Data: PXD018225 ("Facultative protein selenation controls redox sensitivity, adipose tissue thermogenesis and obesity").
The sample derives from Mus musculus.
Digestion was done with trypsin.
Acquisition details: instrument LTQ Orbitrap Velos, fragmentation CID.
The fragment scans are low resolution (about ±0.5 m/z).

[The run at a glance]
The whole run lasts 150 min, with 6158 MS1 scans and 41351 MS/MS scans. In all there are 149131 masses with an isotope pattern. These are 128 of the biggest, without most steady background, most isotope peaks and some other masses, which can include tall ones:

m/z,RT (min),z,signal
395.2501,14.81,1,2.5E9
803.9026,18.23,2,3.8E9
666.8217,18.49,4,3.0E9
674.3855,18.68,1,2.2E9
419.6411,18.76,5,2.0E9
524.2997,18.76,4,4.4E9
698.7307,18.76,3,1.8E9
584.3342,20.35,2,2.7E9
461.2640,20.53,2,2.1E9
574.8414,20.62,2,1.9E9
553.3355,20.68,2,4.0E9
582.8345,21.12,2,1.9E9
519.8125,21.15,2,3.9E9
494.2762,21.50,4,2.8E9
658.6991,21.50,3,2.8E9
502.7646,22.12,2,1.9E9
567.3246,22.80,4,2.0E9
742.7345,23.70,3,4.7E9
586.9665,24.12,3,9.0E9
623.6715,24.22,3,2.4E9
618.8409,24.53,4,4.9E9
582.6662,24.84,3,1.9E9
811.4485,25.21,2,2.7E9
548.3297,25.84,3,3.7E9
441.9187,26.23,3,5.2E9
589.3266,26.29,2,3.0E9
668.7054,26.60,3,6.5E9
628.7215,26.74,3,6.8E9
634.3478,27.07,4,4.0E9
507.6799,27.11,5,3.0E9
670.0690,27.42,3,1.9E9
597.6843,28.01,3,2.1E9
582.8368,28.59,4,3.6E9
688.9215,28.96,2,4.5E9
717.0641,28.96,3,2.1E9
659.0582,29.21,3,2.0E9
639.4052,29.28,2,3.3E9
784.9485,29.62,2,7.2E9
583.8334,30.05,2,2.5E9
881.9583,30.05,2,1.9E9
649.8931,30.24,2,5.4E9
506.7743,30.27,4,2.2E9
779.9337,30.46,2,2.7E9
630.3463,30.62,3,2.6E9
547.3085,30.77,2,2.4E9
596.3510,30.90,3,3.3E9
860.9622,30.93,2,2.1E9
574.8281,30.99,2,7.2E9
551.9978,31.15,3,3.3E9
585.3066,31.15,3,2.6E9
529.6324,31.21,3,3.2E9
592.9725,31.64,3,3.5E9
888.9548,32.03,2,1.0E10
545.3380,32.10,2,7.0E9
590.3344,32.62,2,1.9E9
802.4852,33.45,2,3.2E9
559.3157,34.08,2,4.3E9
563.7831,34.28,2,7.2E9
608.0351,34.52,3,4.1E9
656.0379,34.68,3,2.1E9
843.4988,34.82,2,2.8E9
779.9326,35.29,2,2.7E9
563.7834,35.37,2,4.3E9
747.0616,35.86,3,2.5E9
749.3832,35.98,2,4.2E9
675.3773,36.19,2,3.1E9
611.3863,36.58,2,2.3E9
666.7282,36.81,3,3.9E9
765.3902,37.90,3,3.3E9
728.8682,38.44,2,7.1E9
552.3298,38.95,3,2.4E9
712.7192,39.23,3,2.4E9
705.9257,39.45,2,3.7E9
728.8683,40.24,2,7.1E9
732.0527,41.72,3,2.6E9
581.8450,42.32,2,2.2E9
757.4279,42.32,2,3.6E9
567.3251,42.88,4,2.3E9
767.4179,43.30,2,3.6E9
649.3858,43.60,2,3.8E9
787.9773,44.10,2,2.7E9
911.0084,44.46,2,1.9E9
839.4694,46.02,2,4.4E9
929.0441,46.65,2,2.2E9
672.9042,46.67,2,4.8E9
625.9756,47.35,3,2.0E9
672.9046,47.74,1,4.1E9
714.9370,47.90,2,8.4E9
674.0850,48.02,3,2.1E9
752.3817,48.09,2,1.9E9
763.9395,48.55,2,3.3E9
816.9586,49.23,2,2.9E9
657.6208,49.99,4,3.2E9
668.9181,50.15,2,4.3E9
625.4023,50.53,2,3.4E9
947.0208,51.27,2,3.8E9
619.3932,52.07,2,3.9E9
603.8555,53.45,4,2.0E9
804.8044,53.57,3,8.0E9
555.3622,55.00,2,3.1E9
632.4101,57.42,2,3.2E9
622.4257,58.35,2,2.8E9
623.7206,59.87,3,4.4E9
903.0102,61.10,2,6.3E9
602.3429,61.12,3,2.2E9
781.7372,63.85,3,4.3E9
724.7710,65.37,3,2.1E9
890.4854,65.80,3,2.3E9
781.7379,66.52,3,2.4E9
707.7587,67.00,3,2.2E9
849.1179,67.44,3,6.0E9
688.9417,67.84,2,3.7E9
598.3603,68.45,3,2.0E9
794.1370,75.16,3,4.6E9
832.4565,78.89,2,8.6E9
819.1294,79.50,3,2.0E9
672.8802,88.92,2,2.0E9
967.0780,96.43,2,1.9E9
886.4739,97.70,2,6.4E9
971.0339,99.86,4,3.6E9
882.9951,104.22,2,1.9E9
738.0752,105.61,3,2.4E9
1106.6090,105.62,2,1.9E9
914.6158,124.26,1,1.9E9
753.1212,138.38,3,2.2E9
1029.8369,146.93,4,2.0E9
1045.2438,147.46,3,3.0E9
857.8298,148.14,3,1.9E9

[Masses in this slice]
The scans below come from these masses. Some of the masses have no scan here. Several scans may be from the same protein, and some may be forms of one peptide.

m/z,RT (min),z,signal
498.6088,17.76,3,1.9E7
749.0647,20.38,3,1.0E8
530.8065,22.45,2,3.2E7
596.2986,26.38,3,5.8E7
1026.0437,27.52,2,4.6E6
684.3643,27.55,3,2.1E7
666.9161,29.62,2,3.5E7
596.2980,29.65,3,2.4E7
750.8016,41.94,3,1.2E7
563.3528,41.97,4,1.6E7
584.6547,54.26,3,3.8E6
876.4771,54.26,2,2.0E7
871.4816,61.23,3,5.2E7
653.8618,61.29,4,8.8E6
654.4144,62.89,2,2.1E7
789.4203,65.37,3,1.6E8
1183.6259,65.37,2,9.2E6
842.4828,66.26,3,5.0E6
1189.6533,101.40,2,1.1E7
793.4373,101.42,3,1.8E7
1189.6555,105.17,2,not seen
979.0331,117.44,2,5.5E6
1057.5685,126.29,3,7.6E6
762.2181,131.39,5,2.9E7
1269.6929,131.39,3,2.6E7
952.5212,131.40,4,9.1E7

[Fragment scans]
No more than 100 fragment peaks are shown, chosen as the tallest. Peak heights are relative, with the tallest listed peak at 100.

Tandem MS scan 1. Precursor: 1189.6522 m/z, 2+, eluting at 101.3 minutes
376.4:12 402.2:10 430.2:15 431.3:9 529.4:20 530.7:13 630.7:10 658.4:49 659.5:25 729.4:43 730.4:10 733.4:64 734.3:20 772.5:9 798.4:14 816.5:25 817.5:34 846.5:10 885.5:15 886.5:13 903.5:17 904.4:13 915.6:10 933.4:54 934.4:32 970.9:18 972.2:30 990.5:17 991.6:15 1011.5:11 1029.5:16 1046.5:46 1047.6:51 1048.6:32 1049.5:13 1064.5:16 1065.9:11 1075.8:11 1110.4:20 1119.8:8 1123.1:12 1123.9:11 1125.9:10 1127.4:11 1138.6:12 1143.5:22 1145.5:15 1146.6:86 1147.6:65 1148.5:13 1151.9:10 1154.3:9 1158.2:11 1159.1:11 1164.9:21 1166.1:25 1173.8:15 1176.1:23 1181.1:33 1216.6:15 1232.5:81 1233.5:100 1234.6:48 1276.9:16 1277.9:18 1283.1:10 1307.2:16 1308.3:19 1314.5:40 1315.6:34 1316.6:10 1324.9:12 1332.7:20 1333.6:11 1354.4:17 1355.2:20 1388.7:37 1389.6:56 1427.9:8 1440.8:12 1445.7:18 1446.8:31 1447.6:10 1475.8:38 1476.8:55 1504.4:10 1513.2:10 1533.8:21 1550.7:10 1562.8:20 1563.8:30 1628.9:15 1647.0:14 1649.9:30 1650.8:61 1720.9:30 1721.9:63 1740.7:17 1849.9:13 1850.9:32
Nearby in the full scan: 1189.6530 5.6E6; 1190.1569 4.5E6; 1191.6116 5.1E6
Possible sequences:
  (+229.16)-SLVEASSSGVSVLSLC(+125.05)EK(+229.16) [99%]
Peaks accounted for:
a2	402.2
b2	430.2
b3	529.4
b4	658.4
b4 13C	659.5
b5	729.4
b5 13C	730.4
y3	733.4
y3 13C	734.3
b6-H2O	798.4
b6	816.5
y4	846.5
b7-H2O	885.5
b7	903.5
y5	933.4
y5 13C	934.4
b8	990.5
b9-H2O or y6-NH3	1029.5
y6	1046.5
b9	1047.6
b9 13C	1048.6
y7	1145.5
b10	1146.6
b10 13C	1147.6
parent-H2O 2+	1181.1
y8	1232.5
b11	1233.5
b11 13C	1234.6
b12	1332.7
b12 13C	1333.6
y10	1388.7
b13	1445.7
y11	1475.8
y12	1562.8
y13	1649.9
y14	1720.9
y15	1849.9

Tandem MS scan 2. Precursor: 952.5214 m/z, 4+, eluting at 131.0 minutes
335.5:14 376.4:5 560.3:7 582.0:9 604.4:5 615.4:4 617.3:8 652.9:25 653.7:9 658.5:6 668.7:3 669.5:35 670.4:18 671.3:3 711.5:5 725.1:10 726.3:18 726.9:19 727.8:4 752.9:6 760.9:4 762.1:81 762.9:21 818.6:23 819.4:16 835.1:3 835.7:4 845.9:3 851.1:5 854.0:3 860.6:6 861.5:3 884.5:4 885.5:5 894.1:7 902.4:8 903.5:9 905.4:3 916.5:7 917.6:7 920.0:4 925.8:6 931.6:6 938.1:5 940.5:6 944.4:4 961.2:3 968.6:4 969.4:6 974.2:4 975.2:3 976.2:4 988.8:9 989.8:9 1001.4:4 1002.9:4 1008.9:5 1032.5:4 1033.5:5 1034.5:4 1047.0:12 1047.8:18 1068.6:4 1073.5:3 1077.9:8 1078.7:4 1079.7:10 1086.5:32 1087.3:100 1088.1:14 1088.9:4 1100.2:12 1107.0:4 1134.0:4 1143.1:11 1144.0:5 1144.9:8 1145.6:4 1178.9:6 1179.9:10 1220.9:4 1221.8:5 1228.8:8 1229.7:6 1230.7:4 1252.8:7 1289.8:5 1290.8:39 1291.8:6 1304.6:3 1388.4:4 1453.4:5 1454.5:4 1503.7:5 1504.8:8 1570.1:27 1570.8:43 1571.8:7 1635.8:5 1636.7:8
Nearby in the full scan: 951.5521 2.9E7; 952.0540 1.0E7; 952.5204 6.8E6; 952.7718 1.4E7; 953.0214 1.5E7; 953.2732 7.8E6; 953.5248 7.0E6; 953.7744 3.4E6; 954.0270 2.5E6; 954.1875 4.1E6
Possible sequences:
  (+229.16)-GSMVGPFQEAAFALPVSGMDK(+229.16)PVFTDPPVK(+229.16) [99%]
Peaks accounted for:
y4 2+	335.5
y1	376.4
b9 2+	582.0
b4	604.4
b10 2+	617.3
b11 2+	652.9
y4	669.5
y4 13C	670.4
y16 3+	725.1
b13 2+	762.1
b14 2+	818.6
y6	885.5
b7	905.4
b18 2+ or y14 2+	988.8
y7	1032.5
b8	1033.5
b8 13C	1034.5
y16-H2O 2+	1077.9
y16 2+	1086.5
y17 2+	1143.1
y18 2+	1178.9
y9	1228.8
y9 13C	1229.7
b11	1304.6
b13-H2O	1504.8
b26 2+	1570.1
b14	1635.8

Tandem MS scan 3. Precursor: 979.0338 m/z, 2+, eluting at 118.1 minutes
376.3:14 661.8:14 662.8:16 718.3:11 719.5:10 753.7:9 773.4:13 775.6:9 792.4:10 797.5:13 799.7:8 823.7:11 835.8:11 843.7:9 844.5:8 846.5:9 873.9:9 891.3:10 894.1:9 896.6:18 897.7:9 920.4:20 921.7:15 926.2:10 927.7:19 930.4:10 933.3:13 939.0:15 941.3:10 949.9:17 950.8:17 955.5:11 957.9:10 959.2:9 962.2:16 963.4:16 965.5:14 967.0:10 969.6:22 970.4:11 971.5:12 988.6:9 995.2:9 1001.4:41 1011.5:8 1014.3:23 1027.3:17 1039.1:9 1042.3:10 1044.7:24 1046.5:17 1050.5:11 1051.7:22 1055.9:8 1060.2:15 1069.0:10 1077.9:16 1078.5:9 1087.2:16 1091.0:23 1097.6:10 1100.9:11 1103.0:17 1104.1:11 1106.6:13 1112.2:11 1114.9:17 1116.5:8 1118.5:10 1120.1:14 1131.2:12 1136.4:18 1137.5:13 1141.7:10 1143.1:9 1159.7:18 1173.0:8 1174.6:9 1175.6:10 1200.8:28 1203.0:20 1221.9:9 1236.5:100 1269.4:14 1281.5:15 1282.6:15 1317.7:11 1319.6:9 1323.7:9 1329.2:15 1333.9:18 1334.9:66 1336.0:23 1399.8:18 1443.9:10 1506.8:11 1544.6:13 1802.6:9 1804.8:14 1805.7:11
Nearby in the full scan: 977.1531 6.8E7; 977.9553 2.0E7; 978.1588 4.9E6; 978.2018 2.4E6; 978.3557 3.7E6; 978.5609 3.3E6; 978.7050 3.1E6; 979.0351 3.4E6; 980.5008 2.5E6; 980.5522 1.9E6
Possible sequences: none found

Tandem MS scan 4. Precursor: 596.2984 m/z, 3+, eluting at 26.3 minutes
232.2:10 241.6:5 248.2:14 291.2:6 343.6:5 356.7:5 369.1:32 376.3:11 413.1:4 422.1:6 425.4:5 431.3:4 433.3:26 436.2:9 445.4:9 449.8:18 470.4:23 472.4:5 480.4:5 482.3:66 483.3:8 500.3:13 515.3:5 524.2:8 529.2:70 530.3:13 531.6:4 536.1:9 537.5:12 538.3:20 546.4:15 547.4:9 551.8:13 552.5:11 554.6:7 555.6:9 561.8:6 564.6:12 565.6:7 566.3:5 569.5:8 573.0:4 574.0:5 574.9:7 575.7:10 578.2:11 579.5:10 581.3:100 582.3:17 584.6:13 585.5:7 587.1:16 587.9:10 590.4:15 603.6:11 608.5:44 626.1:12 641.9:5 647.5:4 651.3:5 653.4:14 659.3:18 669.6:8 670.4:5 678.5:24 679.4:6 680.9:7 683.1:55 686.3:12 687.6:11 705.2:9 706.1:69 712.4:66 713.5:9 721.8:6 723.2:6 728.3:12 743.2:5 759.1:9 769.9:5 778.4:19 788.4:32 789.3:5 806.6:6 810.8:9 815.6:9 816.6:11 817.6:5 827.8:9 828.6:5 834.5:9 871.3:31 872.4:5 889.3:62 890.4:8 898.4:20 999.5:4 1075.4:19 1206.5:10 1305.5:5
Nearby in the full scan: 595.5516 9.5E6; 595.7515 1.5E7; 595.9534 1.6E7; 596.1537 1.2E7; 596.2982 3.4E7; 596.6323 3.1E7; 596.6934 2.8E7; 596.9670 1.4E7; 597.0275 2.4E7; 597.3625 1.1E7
Possible sequences:
  (+229.16)-NS(+27.99)AEETWMVIHGR [60%]
Peaks accounted for:
y2	232.2
y4 2+	241.6
y5 2+	291.2
y6 2+	356.7
y3	369.1
a2	431.3
b6-H2O 2+	436.2
b6 2+	445.4
y7 2+	449.8
y4	482.3
y4 13C	483.3
y8 2+	500.3
b7-H2O 2+	529.2
b7 2+	538.3
y5	581.3
y5 13C	582.3
parent-H2O 3+	590.4
b8 2+	603.6
b9 2+	653.4
b4	659.3
y6	712.4
y6 13C	713.5
b11 2+	778.4
b5	788.4
b5 13C	789.3
b6-H2O	871.3
b6	889.3
b6 13C	890.4
y7	898.4
y8	999.5
b7	1075.4
b8	1206.5
b9	1305.5

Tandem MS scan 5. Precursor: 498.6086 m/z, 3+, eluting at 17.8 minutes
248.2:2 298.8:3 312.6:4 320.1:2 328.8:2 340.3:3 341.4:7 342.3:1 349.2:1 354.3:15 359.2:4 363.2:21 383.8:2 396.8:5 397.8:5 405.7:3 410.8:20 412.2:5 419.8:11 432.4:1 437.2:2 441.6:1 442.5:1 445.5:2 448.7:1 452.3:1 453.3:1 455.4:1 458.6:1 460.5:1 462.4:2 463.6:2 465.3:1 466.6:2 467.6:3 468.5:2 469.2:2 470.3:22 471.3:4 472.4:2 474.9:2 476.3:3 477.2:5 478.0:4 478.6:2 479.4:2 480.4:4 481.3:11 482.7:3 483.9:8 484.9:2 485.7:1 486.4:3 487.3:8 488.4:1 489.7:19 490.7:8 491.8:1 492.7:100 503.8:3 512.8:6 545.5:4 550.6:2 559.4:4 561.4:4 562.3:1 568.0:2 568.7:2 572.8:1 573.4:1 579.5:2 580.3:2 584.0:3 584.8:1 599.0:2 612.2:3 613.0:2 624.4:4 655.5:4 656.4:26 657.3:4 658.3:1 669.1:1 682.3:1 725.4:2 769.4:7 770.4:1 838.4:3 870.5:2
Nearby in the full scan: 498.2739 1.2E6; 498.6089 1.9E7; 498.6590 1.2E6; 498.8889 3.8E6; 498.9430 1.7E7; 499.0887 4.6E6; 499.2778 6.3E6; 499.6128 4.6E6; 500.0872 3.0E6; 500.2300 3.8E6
Possible sequences:
  (+229.16)-EQHTIWPTPR [99%]
Peaks accounted for:
y5 2+	328.8
b4-H2O 2+	354.3
b1	359.2
b4 2+	363.2
b5-H2O 2+	410.8
b5 2+	419.8
y4	470.3
y4 13C	471.3
b2	487.3
b2 13C	488.4
parent-H2O 3+	492.7
b6 2+	512.8
b7 2+	561.4
b3	624.4
y5	656.4
y5 13C	657.3
b4	725.4
y6	769.4
y6 13C	770.4
b5	838.4

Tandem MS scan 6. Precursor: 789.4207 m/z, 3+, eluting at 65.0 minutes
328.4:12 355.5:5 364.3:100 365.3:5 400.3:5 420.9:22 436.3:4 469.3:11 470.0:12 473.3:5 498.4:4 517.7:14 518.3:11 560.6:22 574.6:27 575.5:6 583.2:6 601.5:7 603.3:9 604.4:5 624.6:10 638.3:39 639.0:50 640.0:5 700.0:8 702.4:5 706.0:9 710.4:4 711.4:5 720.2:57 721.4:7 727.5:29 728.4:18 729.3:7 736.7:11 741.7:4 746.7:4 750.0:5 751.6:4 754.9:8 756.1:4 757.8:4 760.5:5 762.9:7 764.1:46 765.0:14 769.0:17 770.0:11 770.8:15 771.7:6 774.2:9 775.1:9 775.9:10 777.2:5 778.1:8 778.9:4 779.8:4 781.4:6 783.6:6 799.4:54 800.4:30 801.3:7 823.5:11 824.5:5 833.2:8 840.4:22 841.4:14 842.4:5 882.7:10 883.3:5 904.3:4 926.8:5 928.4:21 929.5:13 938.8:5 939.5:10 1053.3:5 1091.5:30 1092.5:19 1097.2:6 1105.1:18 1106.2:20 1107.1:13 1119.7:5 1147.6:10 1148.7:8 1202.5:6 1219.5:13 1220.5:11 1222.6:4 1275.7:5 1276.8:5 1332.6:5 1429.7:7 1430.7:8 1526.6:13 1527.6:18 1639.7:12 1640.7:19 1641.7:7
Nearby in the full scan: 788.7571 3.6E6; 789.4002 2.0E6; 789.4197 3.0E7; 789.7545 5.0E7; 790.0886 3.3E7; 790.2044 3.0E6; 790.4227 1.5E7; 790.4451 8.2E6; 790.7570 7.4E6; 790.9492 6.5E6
Possible sequences:
  (+229.16)-ERPDLPPIQYEPVLC(+125.05)SR [99%]
Peaks accounted for:
b4 2+	364.3
y6 2+	400.3
b5 2+	420.9
b6 2+	469.3
b2-NH3	498.4
b7 2+	517.7
b8 2+	574.6
y4	603.3
y4 13C	604.4
b9 2+	638.3
y5	702.4
b4-NH3	710.4
b10 2+	720.2
b4	727.5
y12-H2O 2+	754.9
y12 2+	764.1
y6-H2O	781.4
y6	799.4
y6 13C	800.4
b5-NH3	823.5
b5-NH3 13C	824.5
b12 2+	833.2
b5	840.4
b5 13C	841.4
b13 2+	882.7
y7	928.4
y7 13C	929.5
b14 2+	939.5
y8	1091.5
y8 13C	1092.5
b8	1147.6
b8 13C	1148.7
y9-NH3	1202.5
y9	1219.5
y9 13C	1220.5
b9	1275.7
b9 13C	1276.8
y10	1332.6
y11	1429.7
y12	1526.6
y13	1639.7

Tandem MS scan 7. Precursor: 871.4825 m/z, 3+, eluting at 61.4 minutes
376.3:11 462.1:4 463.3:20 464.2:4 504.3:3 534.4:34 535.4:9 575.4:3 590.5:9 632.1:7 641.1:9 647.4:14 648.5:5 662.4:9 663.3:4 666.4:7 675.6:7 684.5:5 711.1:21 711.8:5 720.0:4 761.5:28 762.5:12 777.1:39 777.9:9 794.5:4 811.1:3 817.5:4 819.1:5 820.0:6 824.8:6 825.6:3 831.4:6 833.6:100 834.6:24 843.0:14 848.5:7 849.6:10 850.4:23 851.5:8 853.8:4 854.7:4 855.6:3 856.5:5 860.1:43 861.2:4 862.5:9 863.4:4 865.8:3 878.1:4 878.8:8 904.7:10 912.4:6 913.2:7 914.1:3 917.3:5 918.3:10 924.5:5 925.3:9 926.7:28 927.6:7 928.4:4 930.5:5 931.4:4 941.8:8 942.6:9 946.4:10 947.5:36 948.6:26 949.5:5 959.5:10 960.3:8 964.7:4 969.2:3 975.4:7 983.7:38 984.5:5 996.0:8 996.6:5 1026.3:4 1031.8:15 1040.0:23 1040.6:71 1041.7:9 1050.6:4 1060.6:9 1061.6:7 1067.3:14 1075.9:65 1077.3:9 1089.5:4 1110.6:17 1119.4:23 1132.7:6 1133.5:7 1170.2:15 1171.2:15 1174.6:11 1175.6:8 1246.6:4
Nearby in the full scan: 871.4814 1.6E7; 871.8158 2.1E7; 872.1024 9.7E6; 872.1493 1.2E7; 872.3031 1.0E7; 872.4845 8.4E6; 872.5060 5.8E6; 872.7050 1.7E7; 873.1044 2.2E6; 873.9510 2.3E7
Possible sequences:
  (+229.16)-LNSHLQQETSANLWNLASK(+229.16) [99%]
Peaks accounted for:
y1	376.3
y2	463.3
y2 13C	464.2
y3	534.4
y3 13C	535.4
b8 2+	590.5
b9 2+	641.1
y4	647.4
y4 13C	648.5
b11-H2O 2+	711.1
y5	761.5
y5 13C	762.5
b12 2+	777.1
b5	794.5
b13 2+	833.6
b14 2+	926.7
y6-NH3	930.5
y6-NH3 13C	931.4
y6	947.5
y6 13C	948.6
b15 2+	983.7
b16 2+	1040.0
b7	1050.6
y7	1060.6
y7 13C	1061.6
b17 2+	1075.9
b18-NH3 2+ or b18-H2O 2+	1110.6
b18 2+	1119.4
y8	1174.6
y8 13C	1175.6

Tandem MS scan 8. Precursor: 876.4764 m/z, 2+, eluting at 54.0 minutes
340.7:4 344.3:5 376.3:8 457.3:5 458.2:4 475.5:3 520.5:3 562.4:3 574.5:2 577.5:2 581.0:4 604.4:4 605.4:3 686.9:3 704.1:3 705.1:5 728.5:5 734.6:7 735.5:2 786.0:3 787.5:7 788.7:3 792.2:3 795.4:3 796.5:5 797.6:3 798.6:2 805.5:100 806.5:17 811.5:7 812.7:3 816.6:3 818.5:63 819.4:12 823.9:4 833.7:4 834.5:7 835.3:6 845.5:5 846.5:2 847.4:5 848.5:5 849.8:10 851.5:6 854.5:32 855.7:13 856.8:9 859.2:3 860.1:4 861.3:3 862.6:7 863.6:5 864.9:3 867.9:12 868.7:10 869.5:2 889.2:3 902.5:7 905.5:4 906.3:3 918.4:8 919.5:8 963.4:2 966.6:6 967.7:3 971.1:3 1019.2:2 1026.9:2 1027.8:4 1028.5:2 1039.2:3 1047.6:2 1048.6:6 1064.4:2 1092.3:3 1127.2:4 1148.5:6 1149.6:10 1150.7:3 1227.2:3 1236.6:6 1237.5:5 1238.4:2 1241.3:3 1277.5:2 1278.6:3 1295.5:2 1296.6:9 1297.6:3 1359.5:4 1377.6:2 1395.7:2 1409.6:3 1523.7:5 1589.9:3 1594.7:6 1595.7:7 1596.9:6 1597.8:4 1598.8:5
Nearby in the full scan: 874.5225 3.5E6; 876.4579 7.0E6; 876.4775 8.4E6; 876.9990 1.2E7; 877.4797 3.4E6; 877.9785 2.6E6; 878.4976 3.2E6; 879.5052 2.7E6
Possible sequences:
  (+229.16)-NLFTEAGC(+125.05)SVK(+229.16) [90%]
Peaks accounted for:
b1	344.3
y1	376.3
y2	475.5
y3	562.4
b3	604.4
b5	834.5
y5	847.4
b6	905.5
b6 13C	906.3
y6	918.4
y7	1047.6
y8	1148.5
y9-NH3	1278.6

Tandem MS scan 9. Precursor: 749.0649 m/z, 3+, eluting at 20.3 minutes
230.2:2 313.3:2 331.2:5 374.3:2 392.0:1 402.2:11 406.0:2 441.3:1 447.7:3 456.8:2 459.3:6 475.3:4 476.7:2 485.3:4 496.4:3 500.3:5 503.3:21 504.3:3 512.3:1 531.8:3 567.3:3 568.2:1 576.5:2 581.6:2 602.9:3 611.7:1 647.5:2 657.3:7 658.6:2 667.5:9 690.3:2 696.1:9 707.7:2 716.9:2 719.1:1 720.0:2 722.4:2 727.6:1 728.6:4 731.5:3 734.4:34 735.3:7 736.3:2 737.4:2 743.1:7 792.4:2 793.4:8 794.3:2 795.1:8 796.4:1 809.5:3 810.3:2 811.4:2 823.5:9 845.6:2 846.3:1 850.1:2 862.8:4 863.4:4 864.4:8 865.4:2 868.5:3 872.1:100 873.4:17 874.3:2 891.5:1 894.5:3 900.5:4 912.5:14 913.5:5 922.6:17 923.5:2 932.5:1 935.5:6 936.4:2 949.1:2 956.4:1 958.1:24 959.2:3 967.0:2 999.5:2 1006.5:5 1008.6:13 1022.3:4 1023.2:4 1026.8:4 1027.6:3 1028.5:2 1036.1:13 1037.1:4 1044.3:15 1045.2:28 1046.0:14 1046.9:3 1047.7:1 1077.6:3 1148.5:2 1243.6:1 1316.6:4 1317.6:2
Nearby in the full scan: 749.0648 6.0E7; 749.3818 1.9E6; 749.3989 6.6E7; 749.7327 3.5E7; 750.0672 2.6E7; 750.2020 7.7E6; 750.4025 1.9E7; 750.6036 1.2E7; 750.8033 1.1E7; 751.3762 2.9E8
Possible sequences:
  (+229.16)-TATPGPGTPAAAAAAGPRPC(+125.05)R [99%]
Peaks accounted for:
b1	331.2
a2	374.3
b2	402.2
a3	475.3
b3-H2O	485.3
y3	500.3
b3	503.3
b3 13C	504.3
b10-H2O 2+	531.8
b11-H2O 2+	567.3
b5	657.3
y13 2+	667.5
y6-H2O	792.4
b7-H2O or y6-NH3	793.4
y16 2+	795.1
y17 2+	823.5
y18 2+	872.1
b18 2+	873.4
b8-H2O	894.5
b8	912.5
b8 13C	913.5
y19 2+	922.6
y20 2+	958.1
y9-NH3	1006.5
b20 2+	1036.1
y11-NH3	1148.5

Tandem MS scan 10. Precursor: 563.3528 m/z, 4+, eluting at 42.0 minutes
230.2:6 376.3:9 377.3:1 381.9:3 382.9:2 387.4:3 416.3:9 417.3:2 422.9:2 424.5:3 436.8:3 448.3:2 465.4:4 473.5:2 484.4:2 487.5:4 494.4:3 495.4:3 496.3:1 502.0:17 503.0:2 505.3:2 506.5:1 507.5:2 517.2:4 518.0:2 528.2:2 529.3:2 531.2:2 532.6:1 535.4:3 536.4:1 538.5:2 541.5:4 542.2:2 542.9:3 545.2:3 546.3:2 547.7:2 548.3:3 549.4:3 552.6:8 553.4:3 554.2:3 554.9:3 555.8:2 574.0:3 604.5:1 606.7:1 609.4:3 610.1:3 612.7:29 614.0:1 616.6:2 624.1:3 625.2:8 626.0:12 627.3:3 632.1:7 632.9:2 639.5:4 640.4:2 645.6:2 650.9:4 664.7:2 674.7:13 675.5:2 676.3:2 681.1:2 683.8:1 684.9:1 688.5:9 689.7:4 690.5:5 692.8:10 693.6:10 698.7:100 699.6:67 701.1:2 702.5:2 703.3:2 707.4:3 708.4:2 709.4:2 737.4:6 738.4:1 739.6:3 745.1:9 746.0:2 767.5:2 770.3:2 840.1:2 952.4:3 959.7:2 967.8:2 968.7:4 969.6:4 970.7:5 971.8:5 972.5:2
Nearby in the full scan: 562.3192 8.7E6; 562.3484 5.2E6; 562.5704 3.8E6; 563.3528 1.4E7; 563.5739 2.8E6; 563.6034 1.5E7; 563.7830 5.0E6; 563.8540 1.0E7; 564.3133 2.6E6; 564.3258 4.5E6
Possible sequences:
  (+229.16)-ADK(+229.16)VTMLWNK(+229.16)K(+229.16) [99%]
Peaks accounted for:
y1	376.3
y1 13C	377.3
b2	416.3
b2 13C	417.3
b6 2+	552.6
y9 3+	612.7
b10 3+	626.0

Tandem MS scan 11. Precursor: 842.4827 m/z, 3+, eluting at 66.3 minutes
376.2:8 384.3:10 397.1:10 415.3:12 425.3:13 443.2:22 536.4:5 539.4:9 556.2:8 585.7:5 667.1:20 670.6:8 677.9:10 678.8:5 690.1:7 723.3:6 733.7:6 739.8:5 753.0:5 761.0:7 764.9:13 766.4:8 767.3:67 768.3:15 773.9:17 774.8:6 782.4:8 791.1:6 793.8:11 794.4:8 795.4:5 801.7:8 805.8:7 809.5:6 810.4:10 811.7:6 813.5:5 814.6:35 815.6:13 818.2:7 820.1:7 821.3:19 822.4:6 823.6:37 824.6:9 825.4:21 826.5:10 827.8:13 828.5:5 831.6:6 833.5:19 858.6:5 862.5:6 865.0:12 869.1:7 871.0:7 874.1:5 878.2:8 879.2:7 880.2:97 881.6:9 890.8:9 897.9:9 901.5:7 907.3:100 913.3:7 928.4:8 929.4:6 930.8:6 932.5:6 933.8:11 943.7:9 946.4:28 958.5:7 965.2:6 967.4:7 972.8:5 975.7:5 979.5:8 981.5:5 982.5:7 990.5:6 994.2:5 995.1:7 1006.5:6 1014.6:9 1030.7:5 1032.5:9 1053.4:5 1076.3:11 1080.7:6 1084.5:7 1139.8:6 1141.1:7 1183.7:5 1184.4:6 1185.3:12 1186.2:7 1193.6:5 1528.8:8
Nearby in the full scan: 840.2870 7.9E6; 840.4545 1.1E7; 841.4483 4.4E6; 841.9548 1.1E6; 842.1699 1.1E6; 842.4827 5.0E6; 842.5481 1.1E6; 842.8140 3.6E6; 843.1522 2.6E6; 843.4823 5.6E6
Possible sequences:
  (+229.16)-RLQPQTTYDITVLPMYK(+229.16) [99%]
Peaks accounted for:
y1	376.2
y4 2+	384.3
y2	539.4
b9 2+	667.1
b11-H2O 2+	764.9
y4	767.3
y4 13C	768.3
b11 2+	773.9
b12-H2O 2+	814.6
b12 2+	823.6
y5-H2O	862.5
b13 2+	880.2
y13 2+	901.5
y6	979.5
b15 2+	994.2
y7	1080.7
y8	1193.6

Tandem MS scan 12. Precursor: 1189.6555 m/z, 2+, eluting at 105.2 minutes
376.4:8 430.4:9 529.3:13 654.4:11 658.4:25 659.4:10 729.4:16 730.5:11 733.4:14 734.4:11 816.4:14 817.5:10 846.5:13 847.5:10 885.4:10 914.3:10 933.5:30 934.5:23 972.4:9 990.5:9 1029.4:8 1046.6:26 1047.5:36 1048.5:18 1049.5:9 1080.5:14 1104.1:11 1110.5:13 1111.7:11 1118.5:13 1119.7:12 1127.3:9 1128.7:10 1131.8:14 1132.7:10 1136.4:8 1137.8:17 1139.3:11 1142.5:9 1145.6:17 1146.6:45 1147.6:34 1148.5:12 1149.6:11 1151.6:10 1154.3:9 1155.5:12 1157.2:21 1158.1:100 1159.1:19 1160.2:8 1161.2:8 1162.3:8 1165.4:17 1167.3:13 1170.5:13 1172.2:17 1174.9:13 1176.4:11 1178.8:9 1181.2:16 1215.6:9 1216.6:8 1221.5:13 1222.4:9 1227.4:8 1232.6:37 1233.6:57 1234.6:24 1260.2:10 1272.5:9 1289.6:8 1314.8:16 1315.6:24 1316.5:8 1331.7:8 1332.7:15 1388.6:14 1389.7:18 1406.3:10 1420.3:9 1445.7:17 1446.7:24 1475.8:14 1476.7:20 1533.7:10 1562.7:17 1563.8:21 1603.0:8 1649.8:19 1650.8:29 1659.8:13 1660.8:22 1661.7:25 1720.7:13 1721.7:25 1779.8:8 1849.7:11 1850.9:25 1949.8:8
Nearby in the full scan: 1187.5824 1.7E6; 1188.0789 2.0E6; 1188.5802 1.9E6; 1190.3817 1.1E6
Same precursor as scan 1, but 4 min later. Shared peaks include scan 1's y5, y6, y7, y8, y10, y11, y12 and y13.
Possible sequences:
  (+229.16)-SLVEASSSGVSVLSLC(+125.05)EK(+229.16) [99%]
Peaks accounted for:
b2	430.4
b3	529.3
b4	658.4
b4 13C	659.4
b5	729.4
y3	733.4
b6	816.4
y4	846.5
b7-H2O	885.4
y5	933.5
y5 13C	934.5
b8-H2O	972.4
b8	990.5
y6	1046.6
b9	1047.5
b9 13C	1048.5
a10	1118.5
b10-H2O or y7-NH3	1128.7
y7	1145.6
b10	1146.6
b10 13C	1147.6
b11-H2O or y8-NH3	1215.6
y8	1232.6
b11	1233.6
b11 13C	1234.6
b12-H2O or y9-NH3	1314.8
y9	1331.7
b12	1332.7
y10	1388.6
b13	1445.7
y11	1475.8
y12	1562.7
y13	1649.8

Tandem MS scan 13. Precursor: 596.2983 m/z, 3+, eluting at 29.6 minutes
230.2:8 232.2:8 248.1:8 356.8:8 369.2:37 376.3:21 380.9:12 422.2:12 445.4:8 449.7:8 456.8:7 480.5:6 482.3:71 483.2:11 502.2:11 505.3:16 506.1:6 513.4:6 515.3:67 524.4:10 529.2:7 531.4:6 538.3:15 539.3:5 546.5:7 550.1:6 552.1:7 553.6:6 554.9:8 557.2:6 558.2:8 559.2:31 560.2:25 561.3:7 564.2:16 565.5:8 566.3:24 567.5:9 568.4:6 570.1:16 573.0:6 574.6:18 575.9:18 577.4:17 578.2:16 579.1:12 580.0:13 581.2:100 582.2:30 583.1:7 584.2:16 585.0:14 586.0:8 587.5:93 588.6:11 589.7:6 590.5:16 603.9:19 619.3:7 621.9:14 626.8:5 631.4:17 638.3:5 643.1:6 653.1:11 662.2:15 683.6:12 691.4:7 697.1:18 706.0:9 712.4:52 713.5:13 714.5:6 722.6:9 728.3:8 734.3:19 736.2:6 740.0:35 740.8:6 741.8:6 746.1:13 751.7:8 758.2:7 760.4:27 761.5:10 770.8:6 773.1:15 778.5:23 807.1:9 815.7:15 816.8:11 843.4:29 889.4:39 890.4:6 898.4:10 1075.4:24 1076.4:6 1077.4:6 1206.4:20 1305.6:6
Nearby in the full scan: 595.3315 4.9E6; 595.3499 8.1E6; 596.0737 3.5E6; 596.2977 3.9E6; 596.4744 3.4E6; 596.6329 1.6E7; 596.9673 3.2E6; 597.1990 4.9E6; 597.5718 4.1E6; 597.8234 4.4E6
Possible sequences:
  (+229.16)-NSAEET(+27.99)WMVIHGR [90%]
Peaks accounted for:
y2	232.2
y6 2+	356.8
y3	369.2
b6 2+	445.4
y7 2+	449.7
y4	482.3
y4 13C	483.2
b3	502.2
y8-H2O 2+	505.3
b7-H2O 2+	529.2
b7 2+	538.3
y5	581.2
y5 13C	582.2
parent-H2O 3+	590.5
b8 2+	603.9
b4	631.4
y6	712.4
y6 13C	713.5
y12 2+	722.6
b5	760.4
b5 13C	761.5
b11 2+	778.5
b12 2+	807.1
b6	889.4
b6 13C	890.4
y7	898.4
b7	1075.4
b7 13C	1076.4
b8	1206.4
b9	1305.6

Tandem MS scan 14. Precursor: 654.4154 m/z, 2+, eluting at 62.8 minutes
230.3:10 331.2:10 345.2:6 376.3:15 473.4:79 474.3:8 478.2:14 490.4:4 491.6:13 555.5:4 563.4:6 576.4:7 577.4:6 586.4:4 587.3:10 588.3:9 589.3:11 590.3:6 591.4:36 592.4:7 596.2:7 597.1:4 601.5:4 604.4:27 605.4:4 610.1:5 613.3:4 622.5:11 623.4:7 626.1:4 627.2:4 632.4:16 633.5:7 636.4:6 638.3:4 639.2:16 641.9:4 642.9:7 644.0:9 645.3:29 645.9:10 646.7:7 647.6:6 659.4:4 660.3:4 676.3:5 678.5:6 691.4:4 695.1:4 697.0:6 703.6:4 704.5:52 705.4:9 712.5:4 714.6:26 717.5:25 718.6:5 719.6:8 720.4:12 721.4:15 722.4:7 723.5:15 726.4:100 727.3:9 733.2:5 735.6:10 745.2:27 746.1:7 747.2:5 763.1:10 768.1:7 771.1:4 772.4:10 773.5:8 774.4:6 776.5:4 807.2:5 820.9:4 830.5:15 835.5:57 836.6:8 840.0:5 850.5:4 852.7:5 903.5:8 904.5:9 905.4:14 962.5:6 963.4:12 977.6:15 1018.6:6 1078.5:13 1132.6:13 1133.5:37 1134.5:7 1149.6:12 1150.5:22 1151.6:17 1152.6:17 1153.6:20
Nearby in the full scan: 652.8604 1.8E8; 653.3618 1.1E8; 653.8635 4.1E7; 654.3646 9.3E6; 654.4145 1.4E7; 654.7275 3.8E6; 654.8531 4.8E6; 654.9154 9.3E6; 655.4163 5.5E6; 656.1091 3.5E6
Possible sequences:
  (+229.16)-TFLLMPK(+229.16) [99%]
Peaks accounted for:
b1	331.2
y1	376.3
y2	473.4
y2 13C	474.3
b2	478.2
a3	563.4
y3-H2O	586.4
y3-NH3	587.3
b3	591.4
b3 13C	592.4
y3	604.4
y3 13C	605.4
parent-H2O 2+	645.3
b4	704.5
b4 13C	705.4
y4	717.5
y4 13C	718.6
y5	830.5
b5	835.5
b5 13C	836.6
a6	904.5
y6	977.6

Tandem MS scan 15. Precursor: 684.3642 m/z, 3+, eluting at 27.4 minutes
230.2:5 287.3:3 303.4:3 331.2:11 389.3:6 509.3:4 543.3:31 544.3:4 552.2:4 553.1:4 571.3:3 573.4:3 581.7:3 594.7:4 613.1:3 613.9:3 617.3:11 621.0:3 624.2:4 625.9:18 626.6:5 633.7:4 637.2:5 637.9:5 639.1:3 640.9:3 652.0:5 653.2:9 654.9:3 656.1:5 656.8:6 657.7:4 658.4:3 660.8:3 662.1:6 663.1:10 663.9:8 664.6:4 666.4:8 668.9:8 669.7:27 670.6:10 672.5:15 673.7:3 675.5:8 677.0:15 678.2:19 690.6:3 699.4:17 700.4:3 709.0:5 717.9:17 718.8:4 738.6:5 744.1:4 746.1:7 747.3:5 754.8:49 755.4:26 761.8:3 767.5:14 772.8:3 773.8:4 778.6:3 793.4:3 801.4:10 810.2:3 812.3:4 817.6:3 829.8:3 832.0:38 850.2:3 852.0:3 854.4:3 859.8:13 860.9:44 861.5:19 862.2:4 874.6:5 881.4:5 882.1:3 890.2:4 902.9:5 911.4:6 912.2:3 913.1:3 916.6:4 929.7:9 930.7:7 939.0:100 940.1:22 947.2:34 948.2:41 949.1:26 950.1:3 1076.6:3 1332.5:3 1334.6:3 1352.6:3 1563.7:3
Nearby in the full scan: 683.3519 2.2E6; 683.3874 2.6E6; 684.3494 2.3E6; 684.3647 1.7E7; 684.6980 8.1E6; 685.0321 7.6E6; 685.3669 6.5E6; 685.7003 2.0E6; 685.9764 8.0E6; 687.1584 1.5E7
Possible sequences:
  (+229.16)-TPDEEFK(+229.16)EVEVDR [99%]
Peaks accounted for:
b1	331.2
y3	389.3
b3	543.3
b3 13C	544.3
y5	617.3
y8 2+	625.9
b7 2+	653.2
b4	672.5
parent-H2O 3+	678.2
b8 2+	717.9
y10 2+	754.8
b9 2+	767.5
b5	801.4
b10 2+	832.0
y12 2+	860.9
b12 2+	939.0

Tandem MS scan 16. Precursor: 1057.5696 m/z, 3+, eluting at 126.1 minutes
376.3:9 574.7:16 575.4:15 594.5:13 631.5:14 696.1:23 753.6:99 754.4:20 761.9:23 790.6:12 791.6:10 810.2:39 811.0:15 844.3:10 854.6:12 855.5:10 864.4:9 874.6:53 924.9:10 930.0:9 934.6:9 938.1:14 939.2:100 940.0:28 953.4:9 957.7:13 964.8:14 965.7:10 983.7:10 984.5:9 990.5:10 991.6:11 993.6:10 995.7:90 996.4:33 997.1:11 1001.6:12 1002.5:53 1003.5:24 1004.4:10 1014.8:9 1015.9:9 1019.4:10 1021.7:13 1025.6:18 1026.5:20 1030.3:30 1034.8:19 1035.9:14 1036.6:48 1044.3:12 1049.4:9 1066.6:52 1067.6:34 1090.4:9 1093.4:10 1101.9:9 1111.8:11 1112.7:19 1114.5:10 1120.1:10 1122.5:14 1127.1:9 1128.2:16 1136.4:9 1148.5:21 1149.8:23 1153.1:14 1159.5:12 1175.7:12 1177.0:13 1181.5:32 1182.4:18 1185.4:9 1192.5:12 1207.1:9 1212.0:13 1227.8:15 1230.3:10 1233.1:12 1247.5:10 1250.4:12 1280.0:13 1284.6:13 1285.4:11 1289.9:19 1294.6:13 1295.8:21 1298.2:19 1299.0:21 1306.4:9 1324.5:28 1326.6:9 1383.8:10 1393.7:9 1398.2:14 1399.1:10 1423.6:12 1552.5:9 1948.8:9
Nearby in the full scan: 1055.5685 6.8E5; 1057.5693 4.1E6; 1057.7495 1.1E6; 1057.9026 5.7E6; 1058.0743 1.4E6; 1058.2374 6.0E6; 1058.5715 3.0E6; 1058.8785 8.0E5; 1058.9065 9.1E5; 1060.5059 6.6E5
Possible sequences:
  (+229.16)-AFK(+229.16)DIDIEDLEELDPDFIM(+15.99)AK(+229.16) [99%]
Peaks accounted for:
y1	376.3
y3	594.5
b7 2+	631.5
b8 2+	696.1
b9 2+	753.6
b10 2+	810.2
b11 2+	874.6
b12 2+	939.2
y20 3+	957.7
b13 2+	995.7
y7	1066.6
y7 13C	1067.6
b15 2+	1101.9
b6	1148.5
y8	1181.5
y8 13C	1182.4
y9	1294.6
b20 2+	1398.2
y10	1423.6
y11	1552.5

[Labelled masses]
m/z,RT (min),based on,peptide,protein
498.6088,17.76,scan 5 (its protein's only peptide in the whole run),(+229.16)-EQHTIWPTPR,Layn (rests on one peptide)
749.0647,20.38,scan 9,(+229.16)-TATPGPGTPAAAAAAGPRPC(+125.05)R,Lpgat1
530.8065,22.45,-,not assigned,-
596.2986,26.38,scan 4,(+229.16)-NS(+27.99)AEETWMVIHGR (uncertain),"Cyb5b, if the peptide is right"
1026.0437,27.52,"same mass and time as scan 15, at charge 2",(+229.16)-TPDEEFK(+229.16)EVEVDR,Col12a1
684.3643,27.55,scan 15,(+229.16)-TPDEEFK(+229.16)EVEVDR,Col12a1
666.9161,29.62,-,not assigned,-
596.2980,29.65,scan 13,(+229.16)-NSAEET(+27.99)WMVIHGR,Cyb5b
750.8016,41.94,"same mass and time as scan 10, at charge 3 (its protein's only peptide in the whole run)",(+229.16)-ADK(+229.16)VTMLWNK(+229.16)K(+229.16),Eif2a (rests on one peptide)
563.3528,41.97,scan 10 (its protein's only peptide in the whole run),(+229.16)-ADK(+229.16)VTMLWNK(+229.16)K(+229.16),Eif2a (rests on one peptide)
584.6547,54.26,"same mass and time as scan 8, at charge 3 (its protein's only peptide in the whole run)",(+229.16)-NLFTEAGC(+125.05)SVK(+229.16),Ptbp3 (rests on one peptide)
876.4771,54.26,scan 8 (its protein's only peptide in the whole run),(+229.16)-NLFTEAGC(+125.05)SVK(+229.16),Ptbp3 (rests on one peptide)
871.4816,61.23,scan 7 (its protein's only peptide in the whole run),(+229.16)-LNSHLQQETSANLWNLASK(+229.16),Fastkd5 (rests on one peptide)
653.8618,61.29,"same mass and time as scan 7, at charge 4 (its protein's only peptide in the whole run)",(+229.16)-LNSHLQQETSANLWNLASK(+229.16),Fastkd5 (rests on one peptide)
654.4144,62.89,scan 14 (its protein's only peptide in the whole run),(+229.16)-TFLLMPK(+229.16),Slc43a3 (rests on one peptide)
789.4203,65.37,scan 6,(+229.16)-ERPDLPPIQYEPVLC(+125.05)SR,Sec23a
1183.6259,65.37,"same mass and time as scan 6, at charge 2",(+229.16)-ERPDLPPIQYEPVLC(+125.05)SR,Sec23a
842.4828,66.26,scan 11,(+229.16)-RLQPQTTYDITVLPMYK(+229.16),Col12a1
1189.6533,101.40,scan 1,(+229.16)-SLVEASSSGVSVLSLC(+125.05)EK(+229.16),Pa2g4
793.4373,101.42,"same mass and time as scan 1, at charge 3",(+229.16)-SLVEASSSGVSVLSLC(+125.05)EK(+229.16),Pa2g4
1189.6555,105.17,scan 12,(+229.16)-SLVEASSSGVSVLSLC(+125.05)EK(+229.16),Pa2g4
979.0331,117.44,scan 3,not assigned,-
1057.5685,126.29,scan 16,(+229.16)-AFK(+229.16)DIDIEDLEELDPDFIM(+15.99)AK(+229.16),Eif3a
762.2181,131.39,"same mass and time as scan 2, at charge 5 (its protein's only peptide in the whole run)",(+229.16)-GSMVGPFQEAAFALPVSGMDK(+229.16)PVFTDPPVK(+229.16),Pin4 (rests on one peptide)
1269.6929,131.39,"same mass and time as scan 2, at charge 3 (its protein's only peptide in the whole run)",(+229.16)-GSMVGPFQEAAFALPVSGMDK(+229.16)PVFTDPPVK(+229.16),Pin4 (rests on one peptide)
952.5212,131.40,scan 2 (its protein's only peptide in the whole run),(+229.16)-GSMVGPFQEAAFALPVSGMDK(+229.16)PVFTDPPVK(+229.16),Pin4 (rests on one peptide)

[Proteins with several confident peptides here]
- Scans 11 and 15: 2 peptides of Collagen alpha-1(XII) chain (Col12a1, Q60847). These scans cover residues 1054-1070 and 1602-1614 of its 3120 residues.